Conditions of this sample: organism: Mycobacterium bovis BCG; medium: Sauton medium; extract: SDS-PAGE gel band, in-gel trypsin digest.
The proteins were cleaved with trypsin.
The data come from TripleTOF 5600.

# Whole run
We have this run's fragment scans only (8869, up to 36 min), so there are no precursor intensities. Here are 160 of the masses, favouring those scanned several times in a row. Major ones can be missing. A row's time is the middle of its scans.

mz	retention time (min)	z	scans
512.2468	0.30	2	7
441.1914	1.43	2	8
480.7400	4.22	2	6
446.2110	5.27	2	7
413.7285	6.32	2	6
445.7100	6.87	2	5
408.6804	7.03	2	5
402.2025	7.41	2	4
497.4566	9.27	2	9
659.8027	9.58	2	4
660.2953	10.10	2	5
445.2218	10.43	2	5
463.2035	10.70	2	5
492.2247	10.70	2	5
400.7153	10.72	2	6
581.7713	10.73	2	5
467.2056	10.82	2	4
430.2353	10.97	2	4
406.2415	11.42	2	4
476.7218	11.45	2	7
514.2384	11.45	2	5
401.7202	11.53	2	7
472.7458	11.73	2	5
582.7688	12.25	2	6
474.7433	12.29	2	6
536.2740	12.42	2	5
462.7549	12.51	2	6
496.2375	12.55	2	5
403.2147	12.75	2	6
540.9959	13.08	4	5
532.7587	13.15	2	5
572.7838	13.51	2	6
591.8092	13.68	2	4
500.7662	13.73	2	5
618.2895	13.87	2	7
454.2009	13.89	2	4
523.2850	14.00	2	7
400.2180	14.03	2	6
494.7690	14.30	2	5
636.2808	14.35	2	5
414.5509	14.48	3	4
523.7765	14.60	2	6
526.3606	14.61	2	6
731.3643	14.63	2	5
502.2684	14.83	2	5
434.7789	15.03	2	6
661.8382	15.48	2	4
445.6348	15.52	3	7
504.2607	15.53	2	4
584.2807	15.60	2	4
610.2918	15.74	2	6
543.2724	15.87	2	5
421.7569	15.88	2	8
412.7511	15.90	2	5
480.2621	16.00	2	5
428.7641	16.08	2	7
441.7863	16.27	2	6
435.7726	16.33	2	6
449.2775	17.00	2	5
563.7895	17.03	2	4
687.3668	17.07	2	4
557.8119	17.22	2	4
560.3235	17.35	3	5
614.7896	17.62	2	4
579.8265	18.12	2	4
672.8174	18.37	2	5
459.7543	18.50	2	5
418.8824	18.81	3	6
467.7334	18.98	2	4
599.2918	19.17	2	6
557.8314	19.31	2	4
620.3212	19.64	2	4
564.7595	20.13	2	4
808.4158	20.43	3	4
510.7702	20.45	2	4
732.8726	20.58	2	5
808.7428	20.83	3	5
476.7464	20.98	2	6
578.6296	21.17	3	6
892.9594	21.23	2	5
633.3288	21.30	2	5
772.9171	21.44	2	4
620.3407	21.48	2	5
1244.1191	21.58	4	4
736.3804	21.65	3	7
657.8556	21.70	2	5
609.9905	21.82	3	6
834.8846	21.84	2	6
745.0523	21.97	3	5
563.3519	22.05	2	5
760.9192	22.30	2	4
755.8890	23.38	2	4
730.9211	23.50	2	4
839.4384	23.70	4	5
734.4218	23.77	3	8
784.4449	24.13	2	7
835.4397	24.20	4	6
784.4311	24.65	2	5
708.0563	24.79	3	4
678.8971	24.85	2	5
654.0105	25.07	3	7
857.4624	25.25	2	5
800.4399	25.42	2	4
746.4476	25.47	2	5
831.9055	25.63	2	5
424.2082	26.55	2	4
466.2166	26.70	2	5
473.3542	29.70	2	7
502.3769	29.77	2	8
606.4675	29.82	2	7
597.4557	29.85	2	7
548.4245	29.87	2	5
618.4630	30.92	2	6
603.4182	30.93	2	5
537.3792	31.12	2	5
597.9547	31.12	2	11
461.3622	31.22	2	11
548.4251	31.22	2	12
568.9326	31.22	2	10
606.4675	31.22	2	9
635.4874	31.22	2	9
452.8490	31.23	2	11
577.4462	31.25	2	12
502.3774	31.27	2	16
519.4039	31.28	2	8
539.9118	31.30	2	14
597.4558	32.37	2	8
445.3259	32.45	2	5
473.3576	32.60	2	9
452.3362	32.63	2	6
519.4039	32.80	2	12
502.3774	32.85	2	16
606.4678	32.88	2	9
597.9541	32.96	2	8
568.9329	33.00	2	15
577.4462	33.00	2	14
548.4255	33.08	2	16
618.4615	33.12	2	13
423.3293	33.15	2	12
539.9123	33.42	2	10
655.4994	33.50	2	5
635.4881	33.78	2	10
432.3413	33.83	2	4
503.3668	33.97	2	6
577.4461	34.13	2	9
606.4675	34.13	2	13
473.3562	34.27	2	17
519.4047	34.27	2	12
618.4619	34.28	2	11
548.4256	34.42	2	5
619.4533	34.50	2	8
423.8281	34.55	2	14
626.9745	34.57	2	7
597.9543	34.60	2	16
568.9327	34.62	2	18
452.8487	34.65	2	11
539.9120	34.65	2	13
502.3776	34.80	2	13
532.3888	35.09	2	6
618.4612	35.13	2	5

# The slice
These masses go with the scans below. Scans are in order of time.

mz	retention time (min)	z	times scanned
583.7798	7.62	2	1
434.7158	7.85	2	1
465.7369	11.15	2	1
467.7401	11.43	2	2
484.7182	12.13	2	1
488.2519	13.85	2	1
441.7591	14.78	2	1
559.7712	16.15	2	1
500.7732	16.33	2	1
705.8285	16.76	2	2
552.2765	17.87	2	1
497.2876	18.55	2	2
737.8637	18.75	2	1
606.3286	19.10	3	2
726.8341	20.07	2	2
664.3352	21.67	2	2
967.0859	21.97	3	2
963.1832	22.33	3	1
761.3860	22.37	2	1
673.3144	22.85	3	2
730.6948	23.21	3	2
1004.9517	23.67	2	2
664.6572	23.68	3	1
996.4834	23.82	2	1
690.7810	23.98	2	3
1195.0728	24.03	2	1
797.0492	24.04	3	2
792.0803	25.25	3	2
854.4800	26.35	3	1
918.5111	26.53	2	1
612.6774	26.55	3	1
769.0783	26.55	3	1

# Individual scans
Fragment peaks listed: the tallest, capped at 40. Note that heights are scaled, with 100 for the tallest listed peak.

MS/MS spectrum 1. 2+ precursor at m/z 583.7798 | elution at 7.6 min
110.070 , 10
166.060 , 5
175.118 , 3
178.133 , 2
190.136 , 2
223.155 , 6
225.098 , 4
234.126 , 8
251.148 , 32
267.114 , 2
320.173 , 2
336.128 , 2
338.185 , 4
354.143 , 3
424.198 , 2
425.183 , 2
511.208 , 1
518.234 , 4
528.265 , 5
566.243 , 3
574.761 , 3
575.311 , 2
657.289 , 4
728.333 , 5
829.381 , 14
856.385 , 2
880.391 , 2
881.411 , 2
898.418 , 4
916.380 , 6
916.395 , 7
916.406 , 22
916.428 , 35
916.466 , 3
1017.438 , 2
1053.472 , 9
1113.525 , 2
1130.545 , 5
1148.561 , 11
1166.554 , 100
Labelled peaks: 110.070 immonium H | 175.118 y1 | 223.155 a2 | 251.148 b2 | 320.173 b3-H2O | 336.128 internal ESH-H2O | 338.185 b3 | 354.143 internal ESH | 424.198 y3-NH3 | 518.234 y9-H2O++ | 657.289 y5 | 728.333 y6 | 829.381 y7 | 898.418 y8-H2O | 916.406 y8 | 1053.472 y9 | 1166.554 prec
Proposed peptide: LHSTAESHER
Confidence in the match: firm

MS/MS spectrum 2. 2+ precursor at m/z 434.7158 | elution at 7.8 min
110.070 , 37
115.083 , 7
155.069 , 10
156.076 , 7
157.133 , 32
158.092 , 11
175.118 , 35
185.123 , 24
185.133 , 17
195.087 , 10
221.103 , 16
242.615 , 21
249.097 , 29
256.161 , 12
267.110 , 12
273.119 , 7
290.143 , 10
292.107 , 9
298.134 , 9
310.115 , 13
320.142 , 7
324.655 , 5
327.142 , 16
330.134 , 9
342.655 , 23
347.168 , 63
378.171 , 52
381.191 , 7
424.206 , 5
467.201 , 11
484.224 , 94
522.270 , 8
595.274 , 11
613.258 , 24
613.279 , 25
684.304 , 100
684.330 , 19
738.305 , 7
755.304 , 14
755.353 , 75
Labelled peaks: 110.070 immonium H | 157.133 a2 | 158.092 y1-NH3 | 175.118 y1 | 195.087 internal HG | 242.615 y4++ | 256.161 b3 | 273.119 y2-NH3 | 290.143 y2 | 298.134 y5-H2O++ | 310.115 internal HGD | 330.134 y3-NH3 | 342.655 y6++ | 347.168 y3 | 378.171 y7++ | 467.201 y4-NH3 | 484.224 y4 | 522.270 b5 | 613.279 y5 | 684.304 y6 | 738.305 y7-NH3 | 755.353 y7
Proposed peptide: IAAEHGDR
Confidence in the match: firm

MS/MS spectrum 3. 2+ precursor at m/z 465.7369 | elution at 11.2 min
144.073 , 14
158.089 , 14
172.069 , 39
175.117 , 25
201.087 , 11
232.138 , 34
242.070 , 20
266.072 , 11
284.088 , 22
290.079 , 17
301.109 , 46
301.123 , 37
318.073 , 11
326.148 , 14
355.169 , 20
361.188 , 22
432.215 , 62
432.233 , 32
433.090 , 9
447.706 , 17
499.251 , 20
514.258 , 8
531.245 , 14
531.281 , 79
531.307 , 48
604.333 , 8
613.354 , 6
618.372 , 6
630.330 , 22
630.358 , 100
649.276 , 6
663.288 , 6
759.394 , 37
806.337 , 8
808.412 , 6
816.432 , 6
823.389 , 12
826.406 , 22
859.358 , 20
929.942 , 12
Labelled peaks: 144.073 a2 | 158.089 y1-NH3 | 172.069 b2 | 175.117 y1 | 201.087 internal AE | 232.138 y2 | 284.088 b3-NH3 | 301.109 b3 | 361.188 y3 | 432.215 y4 | 499.251 b5 | 514.258 y5-NH3 | 531.281 y5 | 630.358 y6 | 759.394 y7 | 816.432 y8
Proposed peptide: NGEVVAEGR
Confidence in the match: firm

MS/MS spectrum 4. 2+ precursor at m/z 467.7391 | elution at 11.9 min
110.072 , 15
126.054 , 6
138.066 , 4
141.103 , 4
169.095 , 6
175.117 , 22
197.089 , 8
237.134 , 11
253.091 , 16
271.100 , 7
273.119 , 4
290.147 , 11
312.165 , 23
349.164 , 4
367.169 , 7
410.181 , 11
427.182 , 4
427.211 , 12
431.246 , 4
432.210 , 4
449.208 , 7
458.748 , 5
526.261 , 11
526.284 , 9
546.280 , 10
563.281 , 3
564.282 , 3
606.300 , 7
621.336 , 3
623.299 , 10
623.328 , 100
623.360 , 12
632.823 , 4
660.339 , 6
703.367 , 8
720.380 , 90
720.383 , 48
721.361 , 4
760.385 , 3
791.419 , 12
Labelled peaks: 110.072 immonium H | 175.117 y1 | 197.089 b2-H2O | 237.134 internal VH | 273.119 y2-NH3 | 290.147 y2 | 312.165 y5++ | 410.181 y3-NH3 | 427.211 y3 | 526.284 y4 | 606.300 y5-NH3 | 623.328 y5 | 720.380 y6 | 791.419 y7
Proposed peptide: [+42.0106]-TAPPVHDR
Confidence in the match: firm

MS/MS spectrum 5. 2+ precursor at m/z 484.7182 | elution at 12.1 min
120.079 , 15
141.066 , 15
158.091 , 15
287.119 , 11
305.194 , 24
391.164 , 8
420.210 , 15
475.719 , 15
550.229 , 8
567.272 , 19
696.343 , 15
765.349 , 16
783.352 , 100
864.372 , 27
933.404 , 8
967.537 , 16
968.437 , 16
Labelled peaks: 120.079 immonium F | 158.091 a2 | 420.210 y4 | 475.719 prec-H2O++ | 567.272 y5 | 765.349 y7-H2O | 783.352 y7 | 968.437 prec
Proposed peptide: NASEFDSAK
Confidence in the match: good

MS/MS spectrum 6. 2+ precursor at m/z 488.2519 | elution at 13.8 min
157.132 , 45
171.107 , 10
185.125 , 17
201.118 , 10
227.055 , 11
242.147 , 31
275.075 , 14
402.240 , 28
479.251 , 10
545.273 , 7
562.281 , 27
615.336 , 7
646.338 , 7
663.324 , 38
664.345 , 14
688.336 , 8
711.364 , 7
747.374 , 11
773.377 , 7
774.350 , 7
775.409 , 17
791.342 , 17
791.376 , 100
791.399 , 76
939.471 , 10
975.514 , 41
Labelled peaks: 157.132 a2 | 185.125 b2 | 242.147 b3 | 402.240 y4 | 479.251 prec-H2O++ | 562.281 y5 | 663.324 y6 | 773.377 y8-H2O | 774.350 y8-NH3 | 791.376 y8
Proposed peptide: ALGATC[+57.0215]GGIR
Confidence in the match: good

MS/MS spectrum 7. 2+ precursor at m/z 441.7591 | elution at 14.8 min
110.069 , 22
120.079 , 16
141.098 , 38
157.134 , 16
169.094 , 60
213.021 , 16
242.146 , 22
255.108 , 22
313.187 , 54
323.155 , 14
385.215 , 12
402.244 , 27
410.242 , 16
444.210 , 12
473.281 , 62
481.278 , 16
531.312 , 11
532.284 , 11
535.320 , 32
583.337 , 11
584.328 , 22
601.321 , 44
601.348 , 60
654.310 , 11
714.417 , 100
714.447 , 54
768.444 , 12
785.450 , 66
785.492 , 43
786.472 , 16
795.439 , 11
Labelled peaks: 169.094 b2 | 313.187 internal AIQ | 385.215 y3-NH3 | 402.244 y3 | 410.242 b4 | 473.281 y4 | 481.278 b5 | 601.348 y5 | 714.417 y6 | 768.444 y7-NH3 | 785.450 y7
Proposed peptide: PAIQALNR
Confidence in the match: firm

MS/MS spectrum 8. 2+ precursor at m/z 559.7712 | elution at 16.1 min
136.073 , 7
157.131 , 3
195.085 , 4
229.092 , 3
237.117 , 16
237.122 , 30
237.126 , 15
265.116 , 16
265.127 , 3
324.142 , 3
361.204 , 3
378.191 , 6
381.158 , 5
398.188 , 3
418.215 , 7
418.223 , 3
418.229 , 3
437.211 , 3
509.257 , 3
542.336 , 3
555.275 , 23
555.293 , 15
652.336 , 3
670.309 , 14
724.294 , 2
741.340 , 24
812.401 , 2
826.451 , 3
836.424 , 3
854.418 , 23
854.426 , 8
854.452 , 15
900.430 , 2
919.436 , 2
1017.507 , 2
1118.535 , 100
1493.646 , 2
Labelled peaks: 136.073 immonium Y | 237.122 a2 | 265.116 b2 | 361.204 y2 | 418.223 y3 | 509.257 y8++ | 555.275 y4 | 670.309 y5 | 741.340 y6 | 836.424 y7-H2O | 854.426 y7 | 1017.507 y8
Proposed peptide: TYLADHGWR
Confidence in the match: firm

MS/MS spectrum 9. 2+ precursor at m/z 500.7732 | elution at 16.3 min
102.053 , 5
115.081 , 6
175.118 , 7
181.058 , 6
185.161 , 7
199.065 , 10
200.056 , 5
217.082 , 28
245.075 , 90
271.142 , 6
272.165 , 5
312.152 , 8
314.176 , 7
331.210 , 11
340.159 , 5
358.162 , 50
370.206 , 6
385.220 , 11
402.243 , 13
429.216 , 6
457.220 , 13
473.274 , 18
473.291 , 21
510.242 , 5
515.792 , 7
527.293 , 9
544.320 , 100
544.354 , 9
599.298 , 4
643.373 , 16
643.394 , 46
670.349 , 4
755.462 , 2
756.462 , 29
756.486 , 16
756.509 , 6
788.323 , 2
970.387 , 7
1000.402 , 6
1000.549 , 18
Labelled peaks: 175.118 y1 | 217.082 a2 | 245.075 b2 | 331.210 y3 | 358.162 b3 | 385.220 y4-NH3 | 402.243 y4 | 457.220 b4 | 473.291 y5 | 527.293 y6-NH3 | 544.320 y6 | 599.298 b6 | 643.394 y7 | 670.349 b7 | 756.462 y8
Proposed peptide: DELVAAAGVR
Confidence in the match: firm

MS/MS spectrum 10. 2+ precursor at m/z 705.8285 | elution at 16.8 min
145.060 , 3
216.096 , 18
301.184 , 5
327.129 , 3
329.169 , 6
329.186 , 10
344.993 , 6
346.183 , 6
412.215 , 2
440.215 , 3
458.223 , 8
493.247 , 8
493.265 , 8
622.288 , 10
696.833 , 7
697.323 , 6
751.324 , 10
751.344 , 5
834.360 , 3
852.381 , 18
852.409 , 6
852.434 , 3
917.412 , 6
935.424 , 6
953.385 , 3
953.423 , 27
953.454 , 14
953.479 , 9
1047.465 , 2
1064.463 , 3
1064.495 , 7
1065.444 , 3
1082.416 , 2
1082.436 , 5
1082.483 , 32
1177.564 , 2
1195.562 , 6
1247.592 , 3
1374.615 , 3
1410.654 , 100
Labelled peaks: 145.060 b2 | 216.096 b3 | 301.184 a4 | 329.186 b4 | 346.183 y3 | 440.215 b5-H2O | 458.223 b5 | 493.247 y4 | 622.288 y5 | 696.833 prec-H2O++ | 697.323 prec-NH3++ | 751.344 y6 | 834.360 y7-H2O | 852.381 y7 | 935.424 y8-H2O | 953.423 y8 | 1047.465 b10-H2O | 1064.463 y9-H2O | 1065.444 y9-NH3 | 1082.483 y9 | 1177.564 y10-H2O | 1195.562 y10
Proposed peptide: SGALETTEEFGNR
Confidence in the match: firm

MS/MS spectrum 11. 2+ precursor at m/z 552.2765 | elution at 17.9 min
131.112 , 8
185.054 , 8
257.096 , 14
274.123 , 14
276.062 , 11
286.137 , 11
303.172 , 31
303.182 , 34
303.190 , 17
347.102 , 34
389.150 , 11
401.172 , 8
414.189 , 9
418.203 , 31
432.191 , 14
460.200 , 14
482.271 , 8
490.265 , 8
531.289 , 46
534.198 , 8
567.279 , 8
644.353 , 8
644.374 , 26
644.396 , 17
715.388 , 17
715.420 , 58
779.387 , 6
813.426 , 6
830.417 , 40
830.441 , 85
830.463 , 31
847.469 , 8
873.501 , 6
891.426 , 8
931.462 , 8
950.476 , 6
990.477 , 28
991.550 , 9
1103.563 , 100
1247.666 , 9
Labelled peaks: 274.123 b2 | 303.182 y3 | 347.102 internal C[+57.0215]DA | 389.150 b3 | 401.172 y4-NH3 | 418.203 y4 | 531.289 y5 | 644.374 y6 | 715.420 y7 | 813.426 y8-NH3 | 830.441 y8 | 990.477 y9 | 1103.563 prec
Proposed peptide: IC[+57.0215]DALLDGAR
Confidence in the match: firm

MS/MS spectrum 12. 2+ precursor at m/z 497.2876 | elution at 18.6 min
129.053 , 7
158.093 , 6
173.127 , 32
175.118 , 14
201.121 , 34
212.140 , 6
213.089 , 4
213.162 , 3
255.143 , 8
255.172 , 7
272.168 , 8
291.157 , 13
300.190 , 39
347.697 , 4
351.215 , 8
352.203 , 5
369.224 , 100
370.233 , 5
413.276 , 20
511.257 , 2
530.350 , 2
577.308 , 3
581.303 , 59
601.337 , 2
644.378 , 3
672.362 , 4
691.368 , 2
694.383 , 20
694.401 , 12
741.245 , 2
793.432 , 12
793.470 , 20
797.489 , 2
Labelled peaks: 158.093 y1-NH3 | 173.127 a2 | 175.118 y1 | 201.121 b2 | 213.089 internal PD | 255.143 y2-NH3 | 272.168 y2 | 291.157 y5++ | 300.190 b3 | 347.697 y6++ | 351.215 y3-H2O | 352.203 y3-NH3 | 369.224 y3 | 413.276 b4 | 581.303 y5 | 694.383 y6 | 793.470 y7
Proposed peptide: SLVLPDPPR
Confidence in the match: firm

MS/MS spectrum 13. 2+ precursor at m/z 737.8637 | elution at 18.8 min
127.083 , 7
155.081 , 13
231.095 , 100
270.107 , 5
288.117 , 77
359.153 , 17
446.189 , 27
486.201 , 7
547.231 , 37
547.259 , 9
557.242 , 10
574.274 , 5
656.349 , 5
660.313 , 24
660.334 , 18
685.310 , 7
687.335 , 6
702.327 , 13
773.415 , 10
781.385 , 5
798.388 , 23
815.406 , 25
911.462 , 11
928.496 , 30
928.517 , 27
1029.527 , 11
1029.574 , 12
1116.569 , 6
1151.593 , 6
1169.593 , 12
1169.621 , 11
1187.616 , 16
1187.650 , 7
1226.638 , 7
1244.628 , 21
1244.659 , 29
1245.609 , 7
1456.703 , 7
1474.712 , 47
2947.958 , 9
Labelled peaks: 155.081 internal GP | 231.095 y2 | 270.107 y3-H2O | 288.117 y3 | 359.153 y4 | 446.189 y5 | 486.201 b4-NH3 | 547.231 y6 | 557.242 b5-NH3 | 574.274 b5 | 660.313 y7 | 685.310 b6-NH3 | 702.327 b6 | 773.415 y8 | 798.388 b7-NH3 | 815.406 b7 | 911.462 b8-NH3 | 928.496 b8 | 1029.527 b9 | 1116.569 b10 | 1169.593 b11-H2O | 1187.616 b11 | 1226.638 b12-H2O | 1244.628 b12 | 1474.712 prec
Proposed peptide: QLNM[+15.9949]AQIITSAGPD
Confidence in the match: firm

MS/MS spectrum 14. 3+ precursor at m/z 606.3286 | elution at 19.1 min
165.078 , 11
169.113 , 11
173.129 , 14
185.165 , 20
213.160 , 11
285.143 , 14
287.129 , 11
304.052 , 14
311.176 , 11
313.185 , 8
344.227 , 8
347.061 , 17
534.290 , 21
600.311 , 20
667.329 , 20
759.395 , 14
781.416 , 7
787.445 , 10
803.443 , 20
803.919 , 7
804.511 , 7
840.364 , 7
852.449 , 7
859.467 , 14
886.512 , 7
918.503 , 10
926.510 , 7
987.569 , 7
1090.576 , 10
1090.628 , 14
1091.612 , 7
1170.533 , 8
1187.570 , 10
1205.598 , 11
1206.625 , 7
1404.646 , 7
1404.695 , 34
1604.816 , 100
Labelled peaks: 185.165 a2 | 213.160 b2 | 313.185 internal LAQ | 534.290 y5 | 667.329 y12++ | 759.395 y14++ | 859.467 y16++ | 918.503 y8 | 1090.576 y10 | 1205.598 y11 | 1404.695 y13 | 1604.816 y15
Proposed peptide: VLSLAQDTADRLTNTAK
Confidence in the match: firm

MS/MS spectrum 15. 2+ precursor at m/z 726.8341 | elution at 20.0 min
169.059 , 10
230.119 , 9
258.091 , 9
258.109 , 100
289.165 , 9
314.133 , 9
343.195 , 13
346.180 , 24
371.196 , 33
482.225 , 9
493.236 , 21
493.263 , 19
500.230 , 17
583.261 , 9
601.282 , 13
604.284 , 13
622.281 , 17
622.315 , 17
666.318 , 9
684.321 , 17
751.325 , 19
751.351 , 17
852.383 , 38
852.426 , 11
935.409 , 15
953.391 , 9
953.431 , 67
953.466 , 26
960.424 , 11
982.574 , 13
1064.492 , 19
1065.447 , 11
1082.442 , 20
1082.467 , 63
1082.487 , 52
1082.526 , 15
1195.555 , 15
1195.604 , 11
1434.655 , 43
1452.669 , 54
Compared with scan 10, the neutral mass is about 42.01 Da heavier. Recurring here: scan 10's y3, y7, y8, y9 and y10. Moved by the same mass: that scan's b3 to 258.109, b4 to 371.196, b5 to 500.230.
Labelled peaks: 169.059 b2-H2O | 258.109 b3 | 289.165 y2 | 343.195 a4 | 346.180 y3 | 371.196 b4 | 482.225 b5-H2O | 500.230 b5 | 583.261 b6-H2O | 601.282 b6 | 604.284 y5-H2O | 684.321 b7-H2O | 751.325 y6 | 852.383 y7 | 935.409 y8-H2O | 953.431 y8 | 960.424 b9 | 1065.447 y9-NH3 | 1082.467 y9 | 1195.555 y10
Proposed peptide: [+42.0106]-SGALETTEEFGNR
Confidence in the match: firm

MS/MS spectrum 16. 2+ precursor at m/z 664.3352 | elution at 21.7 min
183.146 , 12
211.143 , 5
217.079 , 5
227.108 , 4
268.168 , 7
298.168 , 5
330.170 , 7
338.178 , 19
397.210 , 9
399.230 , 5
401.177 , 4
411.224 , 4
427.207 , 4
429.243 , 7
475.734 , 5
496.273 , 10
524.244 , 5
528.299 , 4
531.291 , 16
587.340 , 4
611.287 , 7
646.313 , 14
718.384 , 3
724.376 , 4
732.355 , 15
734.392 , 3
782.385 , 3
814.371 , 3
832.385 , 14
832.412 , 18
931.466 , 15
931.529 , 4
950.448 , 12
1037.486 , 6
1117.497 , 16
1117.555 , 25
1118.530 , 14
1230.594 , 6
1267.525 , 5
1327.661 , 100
Labelled peaks: 183.146 a2 | 211.143 b2 | 268.168 b3 | 397.210 b4 | 496.273 b5 | 531.291 y4 | 646.313 y5 | 814.371 y6-H2O | 832.385 y6 | 931.466 y7 | 1230.594 y10 | 1327.661 prec
Proposed peptide: PIGEVWDEINR
Confidence in the match: firm

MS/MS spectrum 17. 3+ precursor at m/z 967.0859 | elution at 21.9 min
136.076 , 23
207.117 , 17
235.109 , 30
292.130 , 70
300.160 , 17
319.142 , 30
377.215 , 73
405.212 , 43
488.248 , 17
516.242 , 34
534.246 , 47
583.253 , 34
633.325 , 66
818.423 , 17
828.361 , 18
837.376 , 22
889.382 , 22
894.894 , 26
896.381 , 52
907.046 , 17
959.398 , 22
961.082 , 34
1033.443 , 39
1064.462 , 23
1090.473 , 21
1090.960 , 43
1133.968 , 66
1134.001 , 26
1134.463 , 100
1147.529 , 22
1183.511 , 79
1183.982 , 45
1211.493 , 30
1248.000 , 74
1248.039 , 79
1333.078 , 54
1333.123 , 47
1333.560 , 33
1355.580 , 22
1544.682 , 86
Labelled peaks: 136.076 immonium Y | 207.117 a2 | 235.109 b2 | 292.130 b3 | 319.142 y2 | 405.212 b4 | 516.242 b5-H2O | 534.246 b5 | 583.253 y4 | 633.325 b6 | 828.361 y14-H2O++ | 837.376 y14++ | 894.894 y15++ | 896.381 y7 | 959.398 y16++ | 961.082 prec-H2O+++ | 1064.462 y9 | 1133.968 y19++ | 1134.463 y19++ isotope | 1183.511 y20++ | 1211.493 y10 | 1248.039 y21++ | 1333.078 y23++ | 1355.580 b12 | 1544.682 y13
Proposed peptide: AYGIEVSDFEDEPVHM[+15.9949]PAPTDTYHY
Confidence in the match: firm

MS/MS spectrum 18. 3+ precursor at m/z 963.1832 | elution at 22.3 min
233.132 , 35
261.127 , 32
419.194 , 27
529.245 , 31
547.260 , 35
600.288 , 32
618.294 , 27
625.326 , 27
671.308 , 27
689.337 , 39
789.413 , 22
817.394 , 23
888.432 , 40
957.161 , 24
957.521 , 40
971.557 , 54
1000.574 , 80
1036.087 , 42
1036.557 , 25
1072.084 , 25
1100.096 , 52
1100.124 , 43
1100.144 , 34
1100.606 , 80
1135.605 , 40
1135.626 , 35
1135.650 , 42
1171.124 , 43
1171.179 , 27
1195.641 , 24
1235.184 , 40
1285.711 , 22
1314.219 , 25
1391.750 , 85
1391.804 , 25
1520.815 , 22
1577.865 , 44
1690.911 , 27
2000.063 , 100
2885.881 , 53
Labelled peaks: 233.132 a2 | 261.127 b2 | 419.194 b4 | 529.245 b5-H2O | 547.260 b5 | 600.288 b6-H2O | 618.294 b6 | 671.308 b7-H2O | 689.337 b7 | 789.413 y15++ | 817.394 b9 | 888.432 b10 | 957.161 prec-H2O+++ | 957.521 prec-NH3+++ | 971.557 y9 | 1000.574 y19++ | 1036.087 y20++ | 1100.124 y22++ | 1135.626 y23++ | 1195.641 y11 | 1235.184 y25++ | 1285.711 y26++ | 1314.219 y27++ | 1391.750 y13 | 1520.815 y14 | 1577.865 y15 | 1690.911 y16
Proposed peptide: M[+15.9949]LGTQAAGAAPLVLGEPVSHPETIATAIR
Confidence in the match: firm

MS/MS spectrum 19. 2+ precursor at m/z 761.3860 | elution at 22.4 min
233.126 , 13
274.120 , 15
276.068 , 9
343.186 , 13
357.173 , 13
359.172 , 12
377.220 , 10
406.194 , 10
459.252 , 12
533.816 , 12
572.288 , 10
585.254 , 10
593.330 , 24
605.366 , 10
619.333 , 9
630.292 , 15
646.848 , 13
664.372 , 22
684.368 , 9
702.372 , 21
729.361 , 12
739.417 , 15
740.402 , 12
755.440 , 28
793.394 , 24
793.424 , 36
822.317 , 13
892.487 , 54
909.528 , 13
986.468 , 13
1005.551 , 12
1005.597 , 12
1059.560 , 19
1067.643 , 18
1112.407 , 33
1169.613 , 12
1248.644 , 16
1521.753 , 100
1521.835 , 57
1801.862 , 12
Labelled peaks: 274.120 b2 | 593.330 y5 | 630.292 b5 | 664.372 y6 | 729.361 b6 | 793.424 y7 | 892.487 y8 | 986.468 b9 | 1248.644 y11
Proposed peptide: LC[+57.0215]DQLVEAGTFIR
Confidence in the match: firm

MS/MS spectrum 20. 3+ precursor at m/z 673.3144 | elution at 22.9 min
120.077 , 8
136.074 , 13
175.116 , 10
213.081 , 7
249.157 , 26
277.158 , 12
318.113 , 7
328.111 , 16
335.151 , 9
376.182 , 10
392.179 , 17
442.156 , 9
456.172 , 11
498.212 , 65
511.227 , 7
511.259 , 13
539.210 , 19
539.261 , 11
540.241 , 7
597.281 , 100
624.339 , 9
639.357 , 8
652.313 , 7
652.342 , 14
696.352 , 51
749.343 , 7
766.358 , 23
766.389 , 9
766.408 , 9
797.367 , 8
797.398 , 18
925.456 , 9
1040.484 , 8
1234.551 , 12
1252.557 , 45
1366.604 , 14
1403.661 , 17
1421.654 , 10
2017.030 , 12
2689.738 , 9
Labelled peaks: 136.074 immonium Y | 175.116 y1 | 249.157 a2 | 277.158 b2 | 335.151 y2 | 392.179 b3 | 442.156 internal NPDD | 456.172 internal PDDQ | 498.212 y3 | 597.281 y4 | 624.339 a5 | 652.342 b5 | 696.352 y5 | 749.343 b6-NH3 | 766.389 b6 | 797.398 y6 | 925.456 y7 | 1040.484 y8 | 1234.551 y10-H2O | 1252.557 y10 | 1366.604 y11 | 1403.661 b12-H2O | 1421.654 b12
Proposed peptide: LYDFINPDDQTVVYC[+57.0215]R
Confidence in the match: firm

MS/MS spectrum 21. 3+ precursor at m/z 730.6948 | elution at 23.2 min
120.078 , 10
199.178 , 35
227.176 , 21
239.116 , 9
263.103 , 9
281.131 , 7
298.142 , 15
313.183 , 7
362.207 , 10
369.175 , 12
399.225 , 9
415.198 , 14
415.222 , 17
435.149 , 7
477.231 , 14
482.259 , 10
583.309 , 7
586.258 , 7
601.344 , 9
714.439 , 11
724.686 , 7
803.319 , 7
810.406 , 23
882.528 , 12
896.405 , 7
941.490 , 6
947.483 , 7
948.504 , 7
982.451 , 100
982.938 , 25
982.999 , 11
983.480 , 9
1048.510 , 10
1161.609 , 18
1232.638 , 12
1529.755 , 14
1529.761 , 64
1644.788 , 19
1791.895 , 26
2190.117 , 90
Labelled peaks: 120.078 immonium F | 199.178 a2 | 227.176 b2 | 239.116 y4++ | 263.103 internal DF | 298.142 internal PAE | 362.207 y3 | 369.175 internal PAEA | 399.225 b4 | 415.222 internal EAIT | 435.149 internal GDFD | 477.231 y4 | 482.259 internal PAEAI | 583.309 internal PAEAIT | 724.686 prec-H2O+++ | 810.406 y7 | 982.451 y18++ | 1048.510 y9 | 1161.609 y10 | 1232.638 y11 | 1529.761 y14 | 1644.788 y15
Proposed peptide: LIGDFDPAEAITHGYIDSQK
Confidence in the match: firm

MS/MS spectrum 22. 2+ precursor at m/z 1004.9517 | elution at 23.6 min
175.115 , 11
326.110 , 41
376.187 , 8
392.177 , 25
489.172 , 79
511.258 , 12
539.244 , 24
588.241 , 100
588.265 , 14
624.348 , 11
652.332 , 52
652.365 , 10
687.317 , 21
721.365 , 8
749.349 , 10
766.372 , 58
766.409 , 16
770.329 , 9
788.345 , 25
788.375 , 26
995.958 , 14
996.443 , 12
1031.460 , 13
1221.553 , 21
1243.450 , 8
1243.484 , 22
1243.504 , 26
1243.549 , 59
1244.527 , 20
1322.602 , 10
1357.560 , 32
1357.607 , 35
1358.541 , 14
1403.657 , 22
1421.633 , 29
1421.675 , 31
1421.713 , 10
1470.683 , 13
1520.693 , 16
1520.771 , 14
Relative to scan 20, this peptide measures about 9.03 Da lighter. Shared peaks include scan 20's b3, b5, b6, b12 and y1. Shifted by that mass: that scan's y2 to 326.110, y3 to 489.172, y4 to 588.241, y5 to 687.317, y6 to 788.375.
Labelled peaks: 175.115 y1 | 326.110 y2 | 376.187 internal DFI | 392.177 b3 | 489.172 y3 | 539.244 b4 | 588.241 y4 | 652.332 b5 | 687.317 y5 | 749.349 b6-NH3 | 766.372 b6 | 788.375 y6 | 995.958 prec-H2O++ | 996.443 prec-NH3++ | 1031.460 y8 | 1221.553 b10 | 1243.504 y10 | 1322.602 b11 | 1357.560 y11 | 1403.657 b12-H2O | 1421.675 b12 | 1520.693 b13
Proposed peptide: LYDFINPDDQTVVYC[+47.9847]R
Confidence in the match: good

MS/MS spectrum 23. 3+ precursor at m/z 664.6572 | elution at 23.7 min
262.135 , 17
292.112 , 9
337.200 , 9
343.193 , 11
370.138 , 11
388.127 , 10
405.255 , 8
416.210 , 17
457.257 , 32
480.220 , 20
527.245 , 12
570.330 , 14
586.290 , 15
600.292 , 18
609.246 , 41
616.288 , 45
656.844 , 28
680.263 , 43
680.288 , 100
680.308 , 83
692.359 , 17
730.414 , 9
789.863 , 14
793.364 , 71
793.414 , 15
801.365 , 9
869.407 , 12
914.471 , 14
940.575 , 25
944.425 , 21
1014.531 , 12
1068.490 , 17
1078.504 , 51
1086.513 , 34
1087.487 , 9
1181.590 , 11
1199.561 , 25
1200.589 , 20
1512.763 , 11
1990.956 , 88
Labelled peaks: 262.135 y2 | 343.193 b4 | 416.210 y4-CH4SO | 480.220 y4 | 586.290 b7 | 609.246 y5 | 616.288 y6-CH4SO | 680.288 y6 | 789.863 y15++ | 793.364 y7 | 801.365 b9 | 914.471 b10 | 1068.490 b12-H2O | 1078.504 y10 | 1086.513 b12 | 1181.590 b13-H2O | 1199.561 b13 | 1512.763 b16
Proposed peptide: AAISAGDQSIGDLIAEAM[+15.9949]DK
Confidence in the match: firm

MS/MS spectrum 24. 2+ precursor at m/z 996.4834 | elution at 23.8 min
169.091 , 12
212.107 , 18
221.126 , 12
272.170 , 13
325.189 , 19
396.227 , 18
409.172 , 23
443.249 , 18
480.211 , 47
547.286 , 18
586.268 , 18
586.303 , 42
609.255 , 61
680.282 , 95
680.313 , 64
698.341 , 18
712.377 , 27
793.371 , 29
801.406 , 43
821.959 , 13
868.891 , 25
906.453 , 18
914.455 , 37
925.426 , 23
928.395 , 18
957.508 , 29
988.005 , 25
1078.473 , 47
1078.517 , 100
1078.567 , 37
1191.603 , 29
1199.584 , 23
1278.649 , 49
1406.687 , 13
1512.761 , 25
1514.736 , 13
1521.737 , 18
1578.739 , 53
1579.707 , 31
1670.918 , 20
The same neutral mass as scan 23, in a different charge state and at about the same time. Shared peaks include that scan's b10, b13, b16, y4, y5, y6, y7 and y10.
Labelled peaks: 325.189 b4-H2O | 396.227 b5-H2O | 409.172 y3 | 480.211 y4 | 609.255 y5 | 680.282 y6 | 793.371 y7 | 868.891 y17++ | 906.453 y8 | 914.455 b10 | 1078.517 y10 | 1191.603 y11 | 1199.584 b13 | 1278.649 y12 | 1406.687 y13 | 1512.761 b16 | 1514.736 y15-CH4SO | 1521.737 y14 | 1578.739 y15
Proposed peptide: AAISAGDQSIGDLIAEAM[+15.9949]DK
Confidence in the match: firm

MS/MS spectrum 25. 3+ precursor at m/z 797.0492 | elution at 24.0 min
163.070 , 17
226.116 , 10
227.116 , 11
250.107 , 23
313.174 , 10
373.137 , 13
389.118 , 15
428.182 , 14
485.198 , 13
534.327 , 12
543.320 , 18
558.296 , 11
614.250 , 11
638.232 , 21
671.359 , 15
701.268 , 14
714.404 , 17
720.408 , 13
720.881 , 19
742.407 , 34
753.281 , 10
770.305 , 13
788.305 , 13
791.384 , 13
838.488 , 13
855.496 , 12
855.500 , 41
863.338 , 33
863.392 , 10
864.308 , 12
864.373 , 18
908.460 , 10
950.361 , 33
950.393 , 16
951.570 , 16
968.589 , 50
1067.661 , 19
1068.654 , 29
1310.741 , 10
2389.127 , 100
Labelled peaks: 163.070 y2 | 250.107 y3 | 373.137 internal DQE | 428.182 internal PQSD | 543.320 b6 | 614.250 internal PQSDGE | 638.232 y7 | 742.407 b8 | 791.384 prec-NH3+++ | 838.488 b9-NH3 | 855.496 b9 | 863.338 y9 | 950.361 y10 | 951.570 b10-NH3 | 968.589 b10 | 1067.661 b11 | 1310.741 b13
Proposed peptide: ITGSALQALLVDQESPQSDGESSG
Confidence in the match: good

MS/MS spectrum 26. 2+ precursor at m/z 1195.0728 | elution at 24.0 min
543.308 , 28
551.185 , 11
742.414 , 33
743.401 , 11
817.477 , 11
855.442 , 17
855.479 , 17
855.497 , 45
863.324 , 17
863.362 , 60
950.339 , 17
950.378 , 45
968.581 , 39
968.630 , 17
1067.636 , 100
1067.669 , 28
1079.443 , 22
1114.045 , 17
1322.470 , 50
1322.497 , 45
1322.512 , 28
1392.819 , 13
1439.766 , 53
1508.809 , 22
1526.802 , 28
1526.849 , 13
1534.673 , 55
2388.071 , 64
The same neutral mass as scan 25, at another charge and at about the same time. Shared peaks include scan 25's b6, b8, b9, b10, y9 and y10.
Labelled peaks: 543.308 b6 | 551.185 y6 | 742.414 b8 | 855.497 b9 | 863.324 y9 | 950.378 y10 | 968.581 b10 | 1067.636 b11 | 1322.497 y13 | 1439.766 b14 | 1508.809 b15-H2O | 1526.802 b15 | 1534.673 y15
Proposed peptide: ITGSALQALLVDQESPQSDGESSG
Confidence in the match: good

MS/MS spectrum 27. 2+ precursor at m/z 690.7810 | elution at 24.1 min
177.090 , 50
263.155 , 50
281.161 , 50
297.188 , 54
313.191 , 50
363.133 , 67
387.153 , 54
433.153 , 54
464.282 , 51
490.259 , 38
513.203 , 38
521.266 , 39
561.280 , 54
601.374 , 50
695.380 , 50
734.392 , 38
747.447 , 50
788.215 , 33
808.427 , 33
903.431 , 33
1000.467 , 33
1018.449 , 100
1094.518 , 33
Labelled peaks: 788.215 b6 | 903.431 y7 | 1000.467 y8-H2O | 1018.449 y8
Proposed peptide: C[+57.0215]DSDM[+15.9949]YTLGFR
Confidence in the match: tentative

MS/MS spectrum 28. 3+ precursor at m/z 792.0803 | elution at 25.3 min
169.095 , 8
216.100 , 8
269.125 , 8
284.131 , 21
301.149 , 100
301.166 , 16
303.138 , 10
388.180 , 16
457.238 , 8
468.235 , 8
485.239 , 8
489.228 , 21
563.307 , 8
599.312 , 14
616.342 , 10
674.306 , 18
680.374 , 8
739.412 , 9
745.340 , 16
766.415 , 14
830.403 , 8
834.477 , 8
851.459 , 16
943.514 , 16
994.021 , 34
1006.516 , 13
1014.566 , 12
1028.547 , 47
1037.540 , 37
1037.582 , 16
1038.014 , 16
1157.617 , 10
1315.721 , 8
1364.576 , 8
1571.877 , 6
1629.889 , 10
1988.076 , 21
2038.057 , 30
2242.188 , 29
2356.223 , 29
Labelled peaks: 169.095 internal PA | 216.100 b2 | 301.149 y3 | 388.180 y4 | 485.239 b5-H2O | 489.228 y5 | 599.312 b6-NH3 | 616.342 b6 | 674.306 y7 | 745.340 y8 | 943.514 b18++ | 994.021 b19++ | 1028.547 b20-H2O++ | 1037.540 b20++ | 1629.889 b15 | 2242.188 b22
Proposed peptide: TNSSLLTSILTYHVVAGQTSPAN
Confidence in the match: good

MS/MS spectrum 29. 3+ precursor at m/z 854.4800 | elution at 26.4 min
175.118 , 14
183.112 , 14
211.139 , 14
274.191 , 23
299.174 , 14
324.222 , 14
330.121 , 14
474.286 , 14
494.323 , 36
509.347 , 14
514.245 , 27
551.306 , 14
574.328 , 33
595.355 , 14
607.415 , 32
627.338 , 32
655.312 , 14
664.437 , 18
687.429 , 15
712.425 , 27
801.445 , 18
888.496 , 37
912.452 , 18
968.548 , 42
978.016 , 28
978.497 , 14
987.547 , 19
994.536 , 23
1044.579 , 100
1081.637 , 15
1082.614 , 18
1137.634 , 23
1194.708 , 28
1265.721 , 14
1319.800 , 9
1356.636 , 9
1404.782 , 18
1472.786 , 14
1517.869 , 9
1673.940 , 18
Labelled peaks: 175.118 y1 | 574.328 y5 | 607.415 b6 | 664.437 b7 | 687.429 y6 | 801.445 y7 | 888.496 y8 | 978.016 y20++ | 987.547 y9 | 1044.579 y10 | 1472.786 y14 | 1517.869 b16 | 1673.940 b18
Proposed peptide: VAPILLGGPVTAVDDVGVSNITNALR
Confidence in the match: good

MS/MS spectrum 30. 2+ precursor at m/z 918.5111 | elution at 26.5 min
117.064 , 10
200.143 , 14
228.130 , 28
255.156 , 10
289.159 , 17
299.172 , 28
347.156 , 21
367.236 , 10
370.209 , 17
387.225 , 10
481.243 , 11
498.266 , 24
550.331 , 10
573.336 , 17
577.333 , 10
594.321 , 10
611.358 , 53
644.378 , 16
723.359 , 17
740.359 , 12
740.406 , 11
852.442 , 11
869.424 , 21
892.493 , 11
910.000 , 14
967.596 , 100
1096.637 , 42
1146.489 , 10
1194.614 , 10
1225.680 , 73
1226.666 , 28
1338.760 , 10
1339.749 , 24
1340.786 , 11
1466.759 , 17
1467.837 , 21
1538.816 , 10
Labelled peaks: 200.143 a2 | 299.172 b3 | 370.209 b4 | 481.243 b5-NH3 | 498.266 b5 | 573.336 y5 | 594.321 b6-NH3 | 611.358 b6 | 644.378 y6 | 723.359 b7-NH3 | 740.406 b7 | 869.424 b8 | 910.000 prec-NH3++ | 967.596 y9 | 1096.637 y10 | 1225.680 y11 | 1338.760 y12
Proposed peptide: NLAAQIEEPILAGLIDR
Confidence in the match: firm

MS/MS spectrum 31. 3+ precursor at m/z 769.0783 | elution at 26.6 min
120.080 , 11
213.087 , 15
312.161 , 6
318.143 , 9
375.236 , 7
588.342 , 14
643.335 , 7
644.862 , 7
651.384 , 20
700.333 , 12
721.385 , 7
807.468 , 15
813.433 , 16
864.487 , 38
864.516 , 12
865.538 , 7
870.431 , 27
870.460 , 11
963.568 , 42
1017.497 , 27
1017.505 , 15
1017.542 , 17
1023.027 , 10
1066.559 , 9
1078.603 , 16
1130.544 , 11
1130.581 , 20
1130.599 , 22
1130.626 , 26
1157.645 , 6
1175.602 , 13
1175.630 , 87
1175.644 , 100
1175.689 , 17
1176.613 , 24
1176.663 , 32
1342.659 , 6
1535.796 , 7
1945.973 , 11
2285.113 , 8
Labelled peaks: 120.080 immonium F | 213.087 internal PD | 318.143 b3 | 375.236 y3 | 644.862 y12++ | 651.384 y5 | 700.333 b7 | 807.468 y7 | 813.433 b8 | 864.487 y8 | 870.431 b9 | 963.568 y9 | 1017.505 b10 | 1078.603 y10 | 1130.599 b11 | 1157.645 y11-H2O | 1175.644 y11 | 1342.659 b13
Proposed peptide: VAM[+15.9949]PEVGIGFIPDVGGVYLLSR
Confidence in the match: firm

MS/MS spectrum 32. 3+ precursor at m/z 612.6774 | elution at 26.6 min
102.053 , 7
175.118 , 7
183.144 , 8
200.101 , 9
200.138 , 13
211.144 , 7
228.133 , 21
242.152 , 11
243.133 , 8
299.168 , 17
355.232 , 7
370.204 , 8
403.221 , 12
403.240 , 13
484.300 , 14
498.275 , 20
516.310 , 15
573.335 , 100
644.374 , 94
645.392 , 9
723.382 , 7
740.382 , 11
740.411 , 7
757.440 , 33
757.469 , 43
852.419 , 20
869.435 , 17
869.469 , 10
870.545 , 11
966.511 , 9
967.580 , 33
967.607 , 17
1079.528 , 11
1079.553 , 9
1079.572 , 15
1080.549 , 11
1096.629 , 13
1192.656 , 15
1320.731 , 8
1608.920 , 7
The same neutral mass as scan 30, at another charge and at about the same time. Recurring here: scan 30's b3, b4, b5, b8, y5, y6, y9 and y10.
Labelled peaks: 102.053 immonium E | 175.118 y1 | 200.101 internal AQ | 200.138 a2 | 211.144 internal PI | 228.133 b2 | 242.152 internal QI | 243.133 internal IE | 299.168 b3 | 355.232 internal ILAG | 370.204 b4 | 484.300 y9++ | 498.275 b5 | 516.310 y4 | 573.335 y5 | 644.374 y6 | 740.382 b7 | 757.469 y7 | 852.419 b8-NH3 | 869.435 b8 | 870.545 y8 | 967.580 y9 | 1079.572 b10 | 1096.629 y10 | 1192.656 b11 | 1320.731 b13 | 1608.920 y15
Proposed peptide: NLAAQIEEPILAGLIDR
Confidence in the match: firm

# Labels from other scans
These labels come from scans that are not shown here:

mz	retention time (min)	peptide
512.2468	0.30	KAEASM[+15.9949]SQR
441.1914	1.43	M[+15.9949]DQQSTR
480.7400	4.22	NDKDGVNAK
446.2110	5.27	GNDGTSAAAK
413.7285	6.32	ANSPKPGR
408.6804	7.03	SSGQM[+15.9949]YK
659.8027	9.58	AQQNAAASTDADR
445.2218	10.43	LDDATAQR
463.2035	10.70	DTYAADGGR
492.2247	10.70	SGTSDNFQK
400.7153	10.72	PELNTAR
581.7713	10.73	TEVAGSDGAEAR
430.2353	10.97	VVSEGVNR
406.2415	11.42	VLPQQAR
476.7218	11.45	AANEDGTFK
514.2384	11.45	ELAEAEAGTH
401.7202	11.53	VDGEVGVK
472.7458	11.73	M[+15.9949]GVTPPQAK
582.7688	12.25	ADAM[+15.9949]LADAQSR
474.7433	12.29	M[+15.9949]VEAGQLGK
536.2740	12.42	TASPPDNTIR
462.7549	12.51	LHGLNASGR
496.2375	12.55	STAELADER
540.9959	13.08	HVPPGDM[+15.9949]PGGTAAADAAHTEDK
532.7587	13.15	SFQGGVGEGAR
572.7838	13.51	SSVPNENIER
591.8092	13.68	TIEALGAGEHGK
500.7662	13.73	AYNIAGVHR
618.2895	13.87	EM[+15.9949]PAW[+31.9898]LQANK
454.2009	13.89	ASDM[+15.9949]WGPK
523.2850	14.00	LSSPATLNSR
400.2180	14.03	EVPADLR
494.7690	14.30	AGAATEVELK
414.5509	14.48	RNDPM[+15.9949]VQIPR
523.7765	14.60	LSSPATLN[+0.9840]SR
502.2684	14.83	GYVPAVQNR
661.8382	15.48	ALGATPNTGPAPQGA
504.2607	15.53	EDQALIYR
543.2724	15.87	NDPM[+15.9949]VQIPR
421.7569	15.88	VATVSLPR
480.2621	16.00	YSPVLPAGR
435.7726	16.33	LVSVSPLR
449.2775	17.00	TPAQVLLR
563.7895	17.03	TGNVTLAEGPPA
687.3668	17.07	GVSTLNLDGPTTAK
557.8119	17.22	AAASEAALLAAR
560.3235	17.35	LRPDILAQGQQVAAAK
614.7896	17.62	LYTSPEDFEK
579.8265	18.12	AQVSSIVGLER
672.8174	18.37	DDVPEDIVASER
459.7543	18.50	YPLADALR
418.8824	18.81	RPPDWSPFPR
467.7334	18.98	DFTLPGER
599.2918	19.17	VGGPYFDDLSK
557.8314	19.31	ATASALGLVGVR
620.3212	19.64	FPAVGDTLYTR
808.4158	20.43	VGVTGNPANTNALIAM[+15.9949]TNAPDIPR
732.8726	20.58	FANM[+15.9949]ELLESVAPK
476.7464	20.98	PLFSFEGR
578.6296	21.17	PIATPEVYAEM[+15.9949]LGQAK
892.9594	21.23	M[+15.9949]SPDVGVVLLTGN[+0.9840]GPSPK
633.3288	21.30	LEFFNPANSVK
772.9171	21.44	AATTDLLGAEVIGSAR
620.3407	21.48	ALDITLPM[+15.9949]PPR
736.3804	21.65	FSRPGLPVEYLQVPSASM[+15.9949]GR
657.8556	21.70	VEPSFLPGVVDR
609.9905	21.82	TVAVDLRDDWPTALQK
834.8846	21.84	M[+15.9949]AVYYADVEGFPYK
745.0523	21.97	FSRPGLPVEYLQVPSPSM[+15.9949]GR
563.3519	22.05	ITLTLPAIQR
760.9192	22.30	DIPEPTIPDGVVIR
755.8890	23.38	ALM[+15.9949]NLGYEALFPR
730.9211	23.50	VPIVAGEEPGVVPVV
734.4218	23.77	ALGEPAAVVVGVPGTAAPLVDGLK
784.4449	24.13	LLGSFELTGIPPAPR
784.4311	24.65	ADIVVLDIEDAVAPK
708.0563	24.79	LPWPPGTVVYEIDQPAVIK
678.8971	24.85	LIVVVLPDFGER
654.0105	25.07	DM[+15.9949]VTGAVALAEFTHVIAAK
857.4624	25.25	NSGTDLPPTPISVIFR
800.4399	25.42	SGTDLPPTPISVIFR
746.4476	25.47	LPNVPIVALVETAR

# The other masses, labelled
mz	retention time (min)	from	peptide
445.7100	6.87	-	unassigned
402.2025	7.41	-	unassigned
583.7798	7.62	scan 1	LHSTAESHER
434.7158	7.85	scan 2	IAAEHGDR
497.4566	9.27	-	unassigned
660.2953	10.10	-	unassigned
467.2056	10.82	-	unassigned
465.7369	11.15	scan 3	NGEVVAEGR
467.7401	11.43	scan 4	[+42.0106]-TAPPVHDR
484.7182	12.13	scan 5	NASEFDSAK
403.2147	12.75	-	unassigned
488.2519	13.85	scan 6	ALGATC[+57.0215]GGIR
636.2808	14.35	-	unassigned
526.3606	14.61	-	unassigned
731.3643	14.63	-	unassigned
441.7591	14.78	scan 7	PAIQALNR
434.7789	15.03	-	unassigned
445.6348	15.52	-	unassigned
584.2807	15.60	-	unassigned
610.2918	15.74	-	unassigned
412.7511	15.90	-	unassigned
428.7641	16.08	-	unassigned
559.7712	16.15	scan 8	TYLADHGWR
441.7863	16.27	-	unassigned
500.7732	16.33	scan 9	DELVAAAGVR
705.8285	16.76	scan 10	SGALETTEEFGNR
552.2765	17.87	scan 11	IC[+57.0215]DALLDGAR
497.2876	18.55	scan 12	SLVLPDPPR
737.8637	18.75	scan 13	QLNM[+15.9949]AQIITSAGPD
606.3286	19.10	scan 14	VLSLAQDTADRLTNTAK
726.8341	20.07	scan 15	[+42.0106]-SGALETTEEFGNR
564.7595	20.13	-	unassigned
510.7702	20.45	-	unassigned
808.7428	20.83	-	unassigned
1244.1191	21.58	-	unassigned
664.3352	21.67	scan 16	PIGEVWDEINR
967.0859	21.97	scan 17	AYGIEVSDFEDEPVHM[+15.9949]PAPTDTYHY
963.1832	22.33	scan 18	M[+15.9949]LGTQAAGAAPLVLGEPVSHPETIATAIR
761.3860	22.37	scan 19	LC[+57.0215]DQLVEAGTFIR
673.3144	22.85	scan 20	LYDFINPDDQTVVYC[+57.0215]R
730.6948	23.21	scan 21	LIGDFDPAEAITHGYIDSQK
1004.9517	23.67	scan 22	LYDFINPDDQTVVYC[+47.9847]R
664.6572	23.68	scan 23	AAISAGDQSIGDLIAEAM[+15.9949]DK
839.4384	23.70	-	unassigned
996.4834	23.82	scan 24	AAISAGDQSIGDLIAEAM[+15.9949]DK
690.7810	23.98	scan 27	C[+57.0215]DSDM[+15.9949]YTLGFR (uncertain)
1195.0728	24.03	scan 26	ITGSALQALLVDQESPQSDGESSG
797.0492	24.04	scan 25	ITGSALQALLVDQESPQSDGESSG
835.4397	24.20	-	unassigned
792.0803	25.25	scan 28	TNSSLLTSILTYHVVAGQTSPAN
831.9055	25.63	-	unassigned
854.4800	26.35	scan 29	VAPILLGGPVTAVDDVGVSNITNALR
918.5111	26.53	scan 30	NLAAQIEEPILAGLIDR
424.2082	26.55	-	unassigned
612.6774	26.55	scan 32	NLAAQIEEPILAGLIDR
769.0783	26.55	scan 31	VAM[+15.9949]PEVGIGFIPDVGGVYLLSR
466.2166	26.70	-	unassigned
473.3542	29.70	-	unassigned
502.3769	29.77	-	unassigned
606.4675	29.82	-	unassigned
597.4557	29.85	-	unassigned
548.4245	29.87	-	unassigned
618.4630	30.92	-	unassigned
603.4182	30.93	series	probably a PEG-type polymer or detergent, one of a series 44.026 Da apart in neutral mass
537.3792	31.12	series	probably a PEG-type polymer or detergent, one of a series 44.026 Da apart in neutral mass
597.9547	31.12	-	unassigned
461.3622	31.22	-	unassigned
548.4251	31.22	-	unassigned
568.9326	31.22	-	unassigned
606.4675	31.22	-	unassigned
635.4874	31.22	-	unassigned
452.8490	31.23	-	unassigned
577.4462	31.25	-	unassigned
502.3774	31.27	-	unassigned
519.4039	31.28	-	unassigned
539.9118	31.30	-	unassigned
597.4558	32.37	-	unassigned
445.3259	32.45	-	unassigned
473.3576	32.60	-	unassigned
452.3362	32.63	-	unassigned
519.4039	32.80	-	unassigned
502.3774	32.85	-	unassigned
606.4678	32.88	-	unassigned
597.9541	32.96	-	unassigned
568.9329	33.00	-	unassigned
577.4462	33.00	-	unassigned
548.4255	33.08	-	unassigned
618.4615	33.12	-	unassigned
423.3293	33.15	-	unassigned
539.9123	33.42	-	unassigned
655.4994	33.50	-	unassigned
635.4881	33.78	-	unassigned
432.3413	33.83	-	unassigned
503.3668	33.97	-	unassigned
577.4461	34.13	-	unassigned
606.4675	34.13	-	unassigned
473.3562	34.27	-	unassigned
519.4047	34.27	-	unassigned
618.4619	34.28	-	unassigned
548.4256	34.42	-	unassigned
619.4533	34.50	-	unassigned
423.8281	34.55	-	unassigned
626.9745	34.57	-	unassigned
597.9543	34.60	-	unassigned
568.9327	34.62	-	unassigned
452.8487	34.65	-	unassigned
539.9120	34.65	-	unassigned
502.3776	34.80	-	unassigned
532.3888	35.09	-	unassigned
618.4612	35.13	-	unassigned